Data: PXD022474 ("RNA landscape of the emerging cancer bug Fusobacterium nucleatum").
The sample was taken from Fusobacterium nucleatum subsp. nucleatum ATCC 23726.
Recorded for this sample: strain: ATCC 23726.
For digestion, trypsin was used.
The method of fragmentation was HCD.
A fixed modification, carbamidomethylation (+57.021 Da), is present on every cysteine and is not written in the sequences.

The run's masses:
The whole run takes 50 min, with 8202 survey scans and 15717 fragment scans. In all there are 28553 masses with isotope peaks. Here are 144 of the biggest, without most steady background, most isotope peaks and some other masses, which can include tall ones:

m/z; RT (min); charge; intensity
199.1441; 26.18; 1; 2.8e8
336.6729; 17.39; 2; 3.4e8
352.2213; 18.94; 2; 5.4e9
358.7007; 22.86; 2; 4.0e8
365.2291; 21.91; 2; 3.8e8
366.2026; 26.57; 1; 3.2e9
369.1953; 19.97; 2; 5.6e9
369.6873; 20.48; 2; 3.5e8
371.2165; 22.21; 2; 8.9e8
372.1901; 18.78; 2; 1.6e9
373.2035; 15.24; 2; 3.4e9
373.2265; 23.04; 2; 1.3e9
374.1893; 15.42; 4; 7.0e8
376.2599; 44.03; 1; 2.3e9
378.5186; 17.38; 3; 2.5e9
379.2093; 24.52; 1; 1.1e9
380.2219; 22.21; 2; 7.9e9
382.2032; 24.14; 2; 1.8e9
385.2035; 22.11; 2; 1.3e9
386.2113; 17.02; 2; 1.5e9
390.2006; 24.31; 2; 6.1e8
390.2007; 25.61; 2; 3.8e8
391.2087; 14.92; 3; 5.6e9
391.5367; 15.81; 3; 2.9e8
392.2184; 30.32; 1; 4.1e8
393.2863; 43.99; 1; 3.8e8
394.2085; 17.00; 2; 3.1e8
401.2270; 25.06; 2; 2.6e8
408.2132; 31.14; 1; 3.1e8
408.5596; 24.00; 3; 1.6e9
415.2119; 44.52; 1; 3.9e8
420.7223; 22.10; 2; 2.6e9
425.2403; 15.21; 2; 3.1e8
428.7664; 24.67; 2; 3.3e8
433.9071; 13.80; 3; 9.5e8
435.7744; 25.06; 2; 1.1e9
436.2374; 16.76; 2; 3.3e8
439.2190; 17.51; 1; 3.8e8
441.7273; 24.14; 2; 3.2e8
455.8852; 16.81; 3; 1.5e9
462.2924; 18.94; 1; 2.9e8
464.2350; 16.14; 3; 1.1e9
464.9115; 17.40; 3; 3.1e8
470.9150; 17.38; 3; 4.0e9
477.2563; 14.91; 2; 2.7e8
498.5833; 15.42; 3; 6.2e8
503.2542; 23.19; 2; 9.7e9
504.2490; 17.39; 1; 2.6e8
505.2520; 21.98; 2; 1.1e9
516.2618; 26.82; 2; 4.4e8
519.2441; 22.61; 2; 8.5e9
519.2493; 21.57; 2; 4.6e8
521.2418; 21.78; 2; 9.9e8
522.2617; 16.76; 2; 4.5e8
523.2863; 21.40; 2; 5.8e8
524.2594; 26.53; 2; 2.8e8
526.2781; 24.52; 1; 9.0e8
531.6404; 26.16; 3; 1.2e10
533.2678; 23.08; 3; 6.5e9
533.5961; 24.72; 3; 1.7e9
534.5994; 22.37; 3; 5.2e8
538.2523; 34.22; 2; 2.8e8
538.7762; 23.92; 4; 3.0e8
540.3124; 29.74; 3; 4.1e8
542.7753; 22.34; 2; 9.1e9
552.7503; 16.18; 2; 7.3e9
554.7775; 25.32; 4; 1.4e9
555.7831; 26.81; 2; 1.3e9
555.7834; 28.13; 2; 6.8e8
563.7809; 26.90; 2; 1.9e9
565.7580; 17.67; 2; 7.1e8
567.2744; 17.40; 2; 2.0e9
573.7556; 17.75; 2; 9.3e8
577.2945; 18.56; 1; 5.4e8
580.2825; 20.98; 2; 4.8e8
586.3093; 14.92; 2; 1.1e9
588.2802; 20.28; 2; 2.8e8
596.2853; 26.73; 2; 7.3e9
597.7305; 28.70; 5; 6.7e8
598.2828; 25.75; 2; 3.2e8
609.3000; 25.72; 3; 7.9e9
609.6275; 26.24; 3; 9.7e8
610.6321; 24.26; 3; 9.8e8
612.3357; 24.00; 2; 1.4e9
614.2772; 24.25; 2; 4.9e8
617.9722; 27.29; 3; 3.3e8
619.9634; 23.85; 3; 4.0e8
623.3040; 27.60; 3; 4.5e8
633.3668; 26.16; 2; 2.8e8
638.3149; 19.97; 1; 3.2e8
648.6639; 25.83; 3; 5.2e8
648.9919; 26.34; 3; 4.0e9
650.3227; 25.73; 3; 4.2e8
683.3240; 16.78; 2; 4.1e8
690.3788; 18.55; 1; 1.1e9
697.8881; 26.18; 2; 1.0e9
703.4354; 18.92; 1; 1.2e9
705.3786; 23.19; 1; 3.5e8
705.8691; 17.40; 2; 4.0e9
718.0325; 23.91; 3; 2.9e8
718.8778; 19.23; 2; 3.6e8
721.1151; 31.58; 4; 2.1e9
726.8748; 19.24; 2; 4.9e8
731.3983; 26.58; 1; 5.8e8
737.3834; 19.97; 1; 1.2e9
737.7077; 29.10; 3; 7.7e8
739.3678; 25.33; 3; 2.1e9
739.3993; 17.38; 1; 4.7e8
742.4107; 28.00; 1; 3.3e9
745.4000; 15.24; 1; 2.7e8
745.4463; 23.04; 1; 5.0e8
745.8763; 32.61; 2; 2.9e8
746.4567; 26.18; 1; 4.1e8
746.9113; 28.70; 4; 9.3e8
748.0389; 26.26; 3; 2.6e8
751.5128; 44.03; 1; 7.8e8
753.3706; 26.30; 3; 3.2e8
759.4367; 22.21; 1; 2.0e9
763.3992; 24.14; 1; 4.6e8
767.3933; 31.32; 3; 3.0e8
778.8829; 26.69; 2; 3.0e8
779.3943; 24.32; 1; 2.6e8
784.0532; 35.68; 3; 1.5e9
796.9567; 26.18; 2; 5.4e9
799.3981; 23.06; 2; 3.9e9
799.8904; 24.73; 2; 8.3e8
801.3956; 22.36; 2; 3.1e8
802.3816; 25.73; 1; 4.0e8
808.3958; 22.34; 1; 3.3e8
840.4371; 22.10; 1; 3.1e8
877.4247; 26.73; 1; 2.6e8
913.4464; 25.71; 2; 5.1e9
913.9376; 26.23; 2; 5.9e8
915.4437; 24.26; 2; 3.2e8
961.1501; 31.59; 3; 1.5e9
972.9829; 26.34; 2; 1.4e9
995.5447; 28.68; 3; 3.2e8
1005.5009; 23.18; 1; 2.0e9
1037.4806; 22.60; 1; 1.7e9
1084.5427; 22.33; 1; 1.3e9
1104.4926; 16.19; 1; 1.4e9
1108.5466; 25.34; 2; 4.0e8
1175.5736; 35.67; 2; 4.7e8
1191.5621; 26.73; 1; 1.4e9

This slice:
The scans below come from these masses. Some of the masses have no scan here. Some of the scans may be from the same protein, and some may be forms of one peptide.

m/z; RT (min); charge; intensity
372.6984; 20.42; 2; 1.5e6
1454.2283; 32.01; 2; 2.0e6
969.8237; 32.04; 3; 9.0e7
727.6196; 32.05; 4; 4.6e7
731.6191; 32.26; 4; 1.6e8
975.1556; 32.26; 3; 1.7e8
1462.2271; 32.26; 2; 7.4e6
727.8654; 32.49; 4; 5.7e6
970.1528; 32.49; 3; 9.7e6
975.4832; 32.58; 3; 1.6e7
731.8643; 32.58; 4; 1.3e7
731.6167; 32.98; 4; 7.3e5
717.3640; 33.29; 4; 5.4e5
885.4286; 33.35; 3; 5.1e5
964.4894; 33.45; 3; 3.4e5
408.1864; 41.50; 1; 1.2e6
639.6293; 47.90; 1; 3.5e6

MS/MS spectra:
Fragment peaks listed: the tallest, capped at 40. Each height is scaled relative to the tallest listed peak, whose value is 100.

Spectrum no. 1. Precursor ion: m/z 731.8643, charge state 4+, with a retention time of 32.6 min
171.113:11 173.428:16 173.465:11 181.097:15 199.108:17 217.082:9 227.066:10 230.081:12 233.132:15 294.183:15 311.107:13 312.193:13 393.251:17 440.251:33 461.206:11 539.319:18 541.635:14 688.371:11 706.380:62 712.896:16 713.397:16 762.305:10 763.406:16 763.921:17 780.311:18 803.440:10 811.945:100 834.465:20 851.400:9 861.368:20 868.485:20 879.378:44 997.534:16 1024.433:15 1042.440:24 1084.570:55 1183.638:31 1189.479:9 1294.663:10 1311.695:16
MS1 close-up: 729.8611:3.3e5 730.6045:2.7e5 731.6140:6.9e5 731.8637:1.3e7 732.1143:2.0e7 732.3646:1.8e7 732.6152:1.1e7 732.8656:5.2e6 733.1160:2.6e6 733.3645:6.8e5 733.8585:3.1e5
Peptide: (+43.01)-DSNKYEVYM(+15.99)LPTLQVSYKPTDFVK
Match probability: 80%
Peak identities:
int PT-28: 171.11
int PT-18: 181.10
int PT: 199.11
int TD: 217.08
int LPT-18: 294.18
int YM(+15.99): 311.11
int LPT: 312.19
y3: 393.25
int PTLQ: 440.25
int PTDF: 461.21
int PTLQV: 539.32
y14^3+: 541.64
y6-18: 688.37
y6: 706.38
y12^2+: 712.90
y12^2+ iso1: 713.40
b6-18: 762.31
y13^2+: 763.41
b6: 780.31
y14-17^2+: 803.44
y14^2+: 811.95
y7: 834.47
b7-18: 861.37
y15^2+: 868.49
b7: 879.38
y8: 997.53
b8-18: 1024.43
b8: 1042.44
y9: 1084.57
y10: 1183.64
b9: 1189.48
y11-17: 1294.66
y11: 1311.70

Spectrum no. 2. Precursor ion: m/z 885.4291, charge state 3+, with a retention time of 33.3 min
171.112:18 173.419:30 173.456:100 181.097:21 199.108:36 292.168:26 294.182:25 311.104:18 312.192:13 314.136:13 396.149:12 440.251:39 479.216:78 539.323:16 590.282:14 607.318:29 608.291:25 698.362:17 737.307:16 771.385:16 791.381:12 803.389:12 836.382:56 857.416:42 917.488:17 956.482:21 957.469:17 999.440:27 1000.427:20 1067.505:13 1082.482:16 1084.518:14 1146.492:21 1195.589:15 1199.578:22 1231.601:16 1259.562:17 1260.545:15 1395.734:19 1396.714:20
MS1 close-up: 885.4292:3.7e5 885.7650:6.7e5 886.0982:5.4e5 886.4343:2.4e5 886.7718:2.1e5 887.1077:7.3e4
Peptide: DSNKYEVYM(+15.99)LPTLQVSYKPTDF
Match probability: 90%
Peak identities:
int LPT-18: 294.18
int LPT: 312.19
int PTD: 314.14
int PTLQ: 440.25
y4: 479.22
int PTLQV: 539.32
y5-17: 590.28
y5: 607.32
y12^2+: 698.36
b6: 737.31
b7: 836.38
y7: 857.42
y8: 956.48
b8: 999.44
y9-17: 1067.51
b9-64: 1082.48
y9: 1084.52
b9: 1146.49
b10: 1259.56
y12: 1395.73

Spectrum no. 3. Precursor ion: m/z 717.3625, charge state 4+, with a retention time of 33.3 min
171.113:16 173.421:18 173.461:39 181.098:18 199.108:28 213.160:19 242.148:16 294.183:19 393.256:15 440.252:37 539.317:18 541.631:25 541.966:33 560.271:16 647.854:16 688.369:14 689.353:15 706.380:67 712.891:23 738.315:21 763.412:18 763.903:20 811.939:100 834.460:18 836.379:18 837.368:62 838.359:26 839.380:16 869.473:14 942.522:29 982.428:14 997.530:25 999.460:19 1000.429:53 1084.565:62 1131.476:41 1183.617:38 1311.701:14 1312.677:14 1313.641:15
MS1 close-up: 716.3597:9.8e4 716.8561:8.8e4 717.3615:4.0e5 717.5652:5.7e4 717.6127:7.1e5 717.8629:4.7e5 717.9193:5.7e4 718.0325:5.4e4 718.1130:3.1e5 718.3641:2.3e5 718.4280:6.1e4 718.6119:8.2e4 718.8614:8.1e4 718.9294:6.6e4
Peptide: DSN(+0.98)KYEVYMLPTLQVSYKPTDFVK
Match probability: 90%
Peak identities:
int PT-28: 171.11
int PT-18: 181.10
int PT: 199.11
int LQ: 242.15
y3: 393.26
int PTLQ: 440.25
int PTLQV: 539.32
y14^3+: 541.63
y14^3+ iso1: 541.97
int PTDFV: 560.27
y6-18: 688.37
y6-17: 689.35
y6: 706.38
y12^2+: 712.89
y13^2+: 763.41
y14^2+: 811.94
y7: 834.46
b7: 837.37
b8-18: 982.43
y8: 997.53
b8: 1000.43
y9: 1084.57
b9: 1131.48
y10: 1183.62
y11: 1311.70

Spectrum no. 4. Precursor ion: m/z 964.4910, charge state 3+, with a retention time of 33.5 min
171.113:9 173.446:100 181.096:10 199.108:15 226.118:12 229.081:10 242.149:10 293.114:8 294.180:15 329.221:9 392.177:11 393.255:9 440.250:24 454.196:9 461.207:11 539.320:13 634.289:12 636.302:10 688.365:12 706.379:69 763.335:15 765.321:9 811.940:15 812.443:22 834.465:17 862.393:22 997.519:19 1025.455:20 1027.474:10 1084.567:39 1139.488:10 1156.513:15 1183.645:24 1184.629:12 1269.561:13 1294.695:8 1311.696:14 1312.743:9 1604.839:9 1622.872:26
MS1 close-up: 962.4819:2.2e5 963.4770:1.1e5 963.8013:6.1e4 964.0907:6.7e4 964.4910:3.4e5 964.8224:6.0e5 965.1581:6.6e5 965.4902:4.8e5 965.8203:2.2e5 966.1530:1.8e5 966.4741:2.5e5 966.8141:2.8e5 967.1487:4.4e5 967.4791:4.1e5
Compared with scan 3, this peptide measures about 25.03 Da heavier. Shared peaks include that scan's y3, y6, y7, y8, y9, y11 and y14^2+. Moved by the same mass: that scan's b7 to 862.39, b8 to 1025.46, b9 to 1156.51.
Peptide: (+26.02)-DSNKYEVYMLPTLQVSYKPTDFVK
Match probability: 85%
Peak identities:
int PT-28: 171.11
int PT-18: 181.10
int PT: 199.11
b2: 229.08
int LQ: 242.15
int YE: 293.11
y3: 393.26
int PTLQ: 440.25
b4-17: 454.20
int PTLQV: 539.32
b5: 634.29
y6-18: 688.37
y6: 706.38
b6: 763.34
y14^2+: 811.94
y14^2+ iso1: 812.44
y7: 834.47
b7: 862.39
y8: 997.52
b8: 1025.46
y9: 1084.57
b9-17: 1139.49
b9: 1156.51
y10: 1183.65
b10: 1269.56
y11: 1311.70
y14-18: 1604.84
y14: 1622.87

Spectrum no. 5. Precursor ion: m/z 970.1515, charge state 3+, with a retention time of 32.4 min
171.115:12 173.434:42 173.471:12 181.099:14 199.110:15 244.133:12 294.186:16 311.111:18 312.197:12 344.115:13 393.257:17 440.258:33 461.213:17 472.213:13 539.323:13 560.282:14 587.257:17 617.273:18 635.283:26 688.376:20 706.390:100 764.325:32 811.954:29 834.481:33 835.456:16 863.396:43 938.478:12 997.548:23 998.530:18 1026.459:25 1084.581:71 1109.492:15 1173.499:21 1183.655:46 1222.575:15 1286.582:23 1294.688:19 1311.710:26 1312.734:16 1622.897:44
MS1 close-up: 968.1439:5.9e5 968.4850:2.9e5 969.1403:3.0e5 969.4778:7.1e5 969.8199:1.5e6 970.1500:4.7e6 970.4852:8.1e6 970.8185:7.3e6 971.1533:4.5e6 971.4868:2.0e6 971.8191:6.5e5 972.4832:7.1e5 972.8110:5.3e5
Peptide: none found

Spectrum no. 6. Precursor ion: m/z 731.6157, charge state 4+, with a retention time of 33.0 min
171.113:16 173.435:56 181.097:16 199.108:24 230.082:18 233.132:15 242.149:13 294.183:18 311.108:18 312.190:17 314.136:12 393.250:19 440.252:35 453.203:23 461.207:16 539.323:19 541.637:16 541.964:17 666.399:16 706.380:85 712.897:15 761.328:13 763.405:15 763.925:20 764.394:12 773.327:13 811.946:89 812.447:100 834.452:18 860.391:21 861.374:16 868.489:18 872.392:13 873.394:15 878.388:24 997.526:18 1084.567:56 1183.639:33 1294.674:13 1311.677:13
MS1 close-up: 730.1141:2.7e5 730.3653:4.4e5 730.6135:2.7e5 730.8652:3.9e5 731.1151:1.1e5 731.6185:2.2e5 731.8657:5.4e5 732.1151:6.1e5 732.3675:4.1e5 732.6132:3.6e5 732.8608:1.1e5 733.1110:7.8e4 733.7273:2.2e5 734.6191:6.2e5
Peptide: (+42.01)-DSNKYEVYM(+15.99)LPTLQVSYKPTDFVK
Match probability: 30%
Peak identities:
int PT-28: 171.11
int PT-18: 181.10
int PT: 199.11
int LQ: 242.15
int LPT-18: 294.18
int YM(+15.99): 311.11
int LPT: 312.19
int PTD: 314.14
y3: 393.25
int PTLQ: 440.25
int PTDF: 461.21
int PTLQV: 539.32
y14^3+: 541.64
y6: 706.38
y12^2+: 712.90
y13^2+: 763.41
y14^2+: 811.95
y14^2+ iso1: 812.45
b7-18: 860.39
b7-17: 861.37
y15^2+: 868.49
b7: 878.39
y8: 997.53
y9: 1084.57
y10: 1183.64
y11-17: 1294.67
y11: 1311.68

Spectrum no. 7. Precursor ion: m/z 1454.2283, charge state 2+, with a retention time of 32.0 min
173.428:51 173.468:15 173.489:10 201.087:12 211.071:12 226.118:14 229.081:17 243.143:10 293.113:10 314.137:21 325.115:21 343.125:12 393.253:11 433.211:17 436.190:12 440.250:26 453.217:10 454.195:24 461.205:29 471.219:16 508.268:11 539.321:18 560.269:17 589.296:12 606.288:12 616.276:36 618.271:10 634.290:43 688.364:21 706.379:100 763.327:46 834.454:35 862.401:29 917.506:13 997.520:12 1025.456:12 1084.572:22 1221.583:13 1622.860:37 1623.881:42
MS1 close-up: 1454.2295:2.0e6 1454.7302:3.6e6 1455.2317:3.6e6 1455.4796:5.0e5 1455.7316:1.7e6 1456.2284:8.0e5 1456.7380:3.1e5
Compared with scan 4, this peptide measures about 15.99 Da heavier. Recurring here: scan 4's b6, b7, b8, y3, y6, y8, y9 and y14.
Peptide: (+26.02)-DSNKYEVYM(+15.99)LPTLQVSYKPTDFVK
Match probability: 90%
Peak identities:
a2: 201.09
b2-18: 211.07
b2: 229.08
int NK: 243.14
int YE: 293.11
int PTD: 314.14
b3-18: 325.12
b3: 343.13
y3: 393.25
int PTLQ: 440.25
b4-18: 453.22
b4-17: 454.20
int PTDF: 461.21
b4: 471.22
y4: 508.27
int PTLQV: 539.32
int PTDFV: 560.27
a5: 606.29
b5-18: 616.28
b5: 634.29
y6-18: 688.36
y6: 706.38
b6: 763.33
b7: 862.40
y8: 997.52
b8: 1025.46
y9: 1084.57
b10-64: 1221.58
y14: 1622.86

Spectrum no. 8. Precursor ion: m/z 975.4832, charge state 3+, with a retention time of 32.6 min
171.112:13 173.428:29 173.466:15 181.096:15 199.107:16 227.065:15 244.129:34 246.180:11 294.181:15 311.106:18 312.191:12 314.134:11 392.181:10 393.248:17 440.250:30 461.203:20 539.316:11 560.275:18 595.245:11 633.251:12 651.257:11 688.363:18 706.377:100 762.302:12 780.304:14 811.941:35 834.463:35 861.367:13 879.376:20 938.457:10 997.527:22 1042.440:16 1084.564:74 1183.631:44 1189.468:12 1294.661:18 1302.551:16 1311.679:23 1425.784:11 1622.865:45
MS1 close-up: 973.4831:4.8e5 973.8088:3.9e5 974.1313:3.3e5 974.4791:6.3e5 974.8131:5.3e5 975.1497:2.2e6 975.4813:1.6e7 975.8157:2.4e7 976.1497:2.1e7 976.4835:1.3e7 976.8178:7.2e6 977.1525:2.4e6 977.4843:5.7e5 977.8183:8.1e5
Relative to scan 7, this peptide measures about 16.99 Da heavier. The peaks in common include that scan's y3, y6, y8, y9 and y14. Shifted by that mass: scan 7's b6 to 780.30, b7 to 879.38, b8 to 1042.44.
Peptide: (+43.01)-DSNKYEVYM(+15.99)LPTLQVSYKPTDFVK
Match probability: 85%
Peak identities:
int PT-28: 171.11
int PT-18: 181.10
int PT: 199.11
y2: 246.18
int LPT-18: 294.18
int YM(+15.99): 311.11
int LPT: 312.19
int PTD: 314.13
int YEV: 392.18
y3: 393.25
int PTLQ: 440.25
int PTDF: 461.20
int PTLQV: 539.32
b9^2+: 595.25
b5-18: 633.25
b5: 651.26
y6-18: 688.36
y6: 706.38
b6-18: 762.30
b6: 780.30
y14^2+: 811.94
y7: 834.46
b7-18: 861.37
b7: 879.38
y8: 997.53
b8: 1042.44
y9: 1084.56
y10: 1183.63
b9: 1189.47
y11-17: 1294.66
b10: 1302.55
y11: 1311.68
y14: 1622.87

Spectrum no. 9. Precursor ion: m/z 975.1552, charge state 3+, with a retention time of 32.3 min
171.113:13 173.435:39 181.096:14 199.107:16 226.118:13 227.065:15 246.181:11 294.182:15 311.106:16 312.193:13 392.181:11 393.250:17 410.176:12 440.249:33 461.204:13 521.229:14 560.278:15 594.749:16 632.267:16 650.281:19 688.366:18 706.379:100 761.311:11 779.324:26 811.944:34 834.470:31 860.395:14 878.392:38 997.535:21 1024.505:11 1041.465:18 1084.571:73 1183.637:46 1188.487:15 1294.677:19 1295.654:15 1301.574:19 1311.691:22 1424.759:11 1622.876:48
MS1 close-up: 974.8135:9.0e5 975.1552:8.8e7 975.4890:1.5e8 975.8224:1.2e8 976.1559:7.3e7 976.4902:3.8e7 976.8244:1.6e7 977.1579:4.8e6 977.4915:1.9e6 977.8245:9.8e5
Relative to scan 8, the neutral mass is about 0.98 Da lighter. Shared peaks include that scan's y6, y7, y8, y9, y10, y11, y14 and y14^2+. Moved by the same mass: scan 8's b5 to 650.28, b6 to 779.32, b7 to 878.39, b8 to 1041.47, b9 to 1188.49.
Peptide: (+42.01)-DSNKYEVYM(+15.99)LPTLQVSYKPTDFVK
Match probability: 90%
Peak identities:
int PT-28: 171.11
int PT-18: 181.10
int PT: 199.11
b2-18: 227.07
y2: 246.18
int LPT-18: 294.18
int YM(+15.99): 311.11
int LPT: 312.19
int YEV: 392.18
y3: 393.25
int VYM(+15.99): 410.18
int PTLQ: 440.25
int PTDF: 461.20
b8^2+: 521.23
b9^2+: 594.75
b5-18: 632.27
b5: 650.28
y6-18: 688.37
y6: 706.38
b6-18: 761.31
b6: 779.32
y14^2+: 811.94
y7: 834.47
b7: 878.39
y8: 997.54
b8: 1041.47
y9: 1084.57
y10: 1183.64
b9: 1188.49
y11-17: 1294.68
b10: 1301.57
y11: 1311.69
y14: 1622.88

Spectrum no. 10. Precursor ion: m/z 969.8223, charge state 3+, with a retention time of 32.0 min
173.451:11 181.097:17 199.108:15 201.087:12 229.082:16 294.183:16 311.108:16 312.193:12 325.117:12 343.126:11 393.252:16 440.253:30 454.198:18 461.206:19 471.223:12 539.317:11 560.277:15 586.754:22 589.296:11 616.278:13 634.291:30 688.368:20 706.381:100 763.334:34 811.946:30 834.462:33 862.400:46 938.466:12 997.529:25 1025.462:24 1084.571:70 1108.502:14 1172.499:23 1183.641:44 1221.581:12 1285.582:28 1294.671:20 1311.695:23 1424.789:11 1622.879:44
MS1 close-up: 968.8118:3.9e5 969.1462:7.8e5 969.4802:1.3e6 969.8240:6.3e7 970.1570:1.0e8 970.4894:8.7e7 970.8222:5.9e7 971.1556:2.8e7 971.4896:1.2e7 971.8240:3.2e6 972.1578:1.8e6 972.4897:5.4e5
The same neutral mass as scan 7, in a different charge state and at about the same time. Recurring here: scan 7's b6, b7, b8, y3, y6, y8, y9 and y14.
Peptide: (+26.02)-DSNKYEVYM(+15.99)LPTLQVSYKPTDFVK
Match probability: 90%
Peak identities:
int PT-18: 181.10
int PT: 199.11
a2: 201.09
b2: 229.08
int LPT-18: 294.18
int YM(+15.99): 311.11
int LPT: 312.19
b3-18: 325.12
b3: 343.13
y3: 393.25
int PTLQ: 440.25
b4-17: 454.20
int PTDF: 461.21
b4: 471.22
int PTLQV: 539.32
int PTDFV: 560.28
b9^2+: 586.75
b5-18: 616.28
b5: 634.29
y6-18: 688.37
y6: 706.38
b6: 763.33
y14^2+: 811.95
b7: 862.40
y8: 997.53
b8: 1025.46
y9: 1084.57
b9-64: 1108.50
b9: 1172.50
y10: 1183.64
b10-64: 1221.58
b10: 1285.58
y11-17: 1294.67
y11: 1311.70
y12: 1424.79
y14: 1622.88

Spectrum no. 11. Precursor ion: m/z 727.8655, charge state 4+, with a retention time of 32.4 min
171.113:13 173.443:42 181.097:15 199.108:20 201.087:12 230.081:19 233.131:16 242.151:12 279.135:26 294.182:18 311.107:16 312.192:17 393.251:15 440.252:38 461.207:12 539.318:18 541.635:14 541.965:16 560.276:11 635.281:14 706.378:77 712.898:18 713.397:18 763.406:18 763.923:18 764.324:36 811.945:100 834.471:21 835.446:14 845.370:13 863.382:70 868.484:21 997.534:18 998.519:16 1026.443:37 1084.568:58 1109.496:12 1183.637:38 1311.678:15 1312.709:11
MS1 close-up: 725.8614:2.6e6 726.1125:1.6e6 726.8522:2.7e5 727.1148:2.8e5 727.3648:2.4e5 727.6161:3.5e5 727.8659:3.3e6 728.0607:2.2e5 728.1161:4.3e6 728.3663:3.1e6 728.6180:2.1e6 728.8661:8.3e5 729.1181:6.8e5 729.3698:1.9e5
Peptide: (+43.01)-DSNKYEVYMLPTLQVSYKPTDFVK
Match probability: 30%
Peak identities:
int PT-28: 171.11
int PT-18: 181.10
int PT: 199.11
int LQ: 242.15
int LPT-18: 294.18
int LPT: 312.19
y3: 393.25
int PTLQ: 440.25
int PTDF: 461.21
int PTLQV: 539.32
y14^3+: 541.64
y14^3+ iso1: 541.97
int PTDFV: 560.28
b10-17^2+: 635.28
y6: 706.38
y12^2+: 712.90
y12^2+ iso1: 713.40
y13^2+: 763.41
y14^2+: 811.95
y7: 834.47
y15^2+: 868.48
y8: 997.53
y9: 1084.57
y10: 1183.64
y11: 1311.68

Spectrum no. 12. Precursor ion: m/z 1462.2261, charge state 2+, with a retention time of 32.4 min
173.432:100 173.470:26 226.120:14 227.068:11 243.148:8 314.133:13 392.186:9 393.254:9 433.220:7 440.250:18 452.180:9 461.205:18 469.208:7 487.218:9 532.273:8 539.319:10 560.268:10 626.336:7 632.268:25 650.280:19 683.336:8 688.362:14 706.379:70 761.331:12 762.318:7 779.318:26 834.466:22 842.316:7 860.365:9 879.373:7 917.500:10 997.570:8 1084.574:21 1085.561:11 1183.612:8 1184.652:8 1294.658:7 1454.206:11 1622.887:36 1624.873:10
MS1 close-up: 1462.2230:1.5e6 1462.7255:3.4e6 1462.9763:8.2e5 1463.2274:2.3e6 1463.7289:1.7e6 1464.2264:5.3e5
Peptide: (+42.01)-DSNKYEVYM(+15.99)LPTLQVSYKPTDFVK
Match probability: 35%
Peak identities:
b2-18: 227.07
int NK: 243.15
int PTD: 314.13
int YEV: 392.19
y3: 393.25
int PTLQ: 440.25
int PTDF: 461.21
b4-18: 469.21
b4: 487.22
int PTLQV: 539.32
b5-18: 632.27
b5: 650.28
y6-18: 688.36
y6: 706.38
b6: 779.32
y7: 834.47
b7-18: 860.37
y9: 1084.57
y11-17: 1294.66
y14: 1622.89

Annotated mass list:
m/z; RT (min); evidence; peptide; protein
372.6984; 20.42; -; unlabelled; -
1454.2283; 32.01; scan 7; (+26.02)-DSNKYEVYM(+15.99)LPTLQVSYKPTDFVK; Major outer membrane protein (D5RCR8)
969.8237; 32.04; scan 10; (+26.02)-DSNKYEVYM(+15.99)LPTLQVSYKPTDFVK; Major outer membrane protein (D5RCR8)
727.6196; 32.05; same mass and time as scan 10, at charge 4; (+26.02)-DSNKYEVYM(+15.99)LPTLQVSYKPTDFVK; Major outer membrane protein (D5RCR8)
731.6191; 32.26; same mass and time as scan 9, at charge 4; (+42.01)-DSNKYEVYM(+15.99)LPTLQVSYKPTDFVK; Major outer membrane protein (D5RCR8)
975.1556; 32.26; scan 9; (+42.01)-DSNKYEVYM(+15.99)LPTLQVSYKPTDFVK; Major outer membrane protein (D5RCR8)
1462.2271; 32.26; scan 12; (+42.01)-DSNKYEVYM(+15.99)LPTLQVSYKPTDFVK (only a guess); Major outer membrane protein (D5RCR8), if the peptide is right
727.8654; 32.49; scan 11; (+43.01)-DSNKYEVYMLPTLQVSYKPTDFVK (only a guess); Major outer membrane protein (D5RCR8), if the peptide is right
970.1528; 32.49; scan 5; unlabelled; -
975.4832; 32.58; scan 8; (+43.01)-DSNKYEVYM(+15.99)LPTLQVSYKPTDFVK; Major outer membrane protein (D5RCR8)
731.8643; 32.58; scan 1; (+43.01)-DSNKYEVYM(+15.99)LPTLQVSYKPTDFVK (uncertain); Major outer membrane protein (D5RCR8), if the peptide is right
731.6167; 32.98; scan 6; (+42.01)-DSNKYEVYM(+15.99)LPTLQVSYKPTDFVK (only a guess); Major outer membrane protein (D5RCR8), if the peptide is right
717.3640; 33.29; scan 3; DSN(+0.98)KYEVYMLPTLQVSYKPTDFVK; Major outer membrane protein (D5RCR8)
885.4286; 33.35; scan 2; DSNKYEVYM(+15.99)LPTLQVSYKPTDF; Major outer membrane protein (D5RCR8)
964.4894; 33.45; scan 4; (+26.02)-DSNKYEVYMLPTLQVSYKPTDFVK; Major outer membrane protein (D5RCR8)
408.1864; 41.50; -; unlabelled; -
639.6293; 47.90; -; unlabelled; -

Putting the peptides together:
- Scans 2, 3, 4, 7, 8, 9 and 10: 2 peptides of Major outer membrane protein (HMPREF0397_1003, D5RCR8). These scans cover residues 308-331 of its 368 residues. Scans 1, 6, 11 and 12 may belong here too.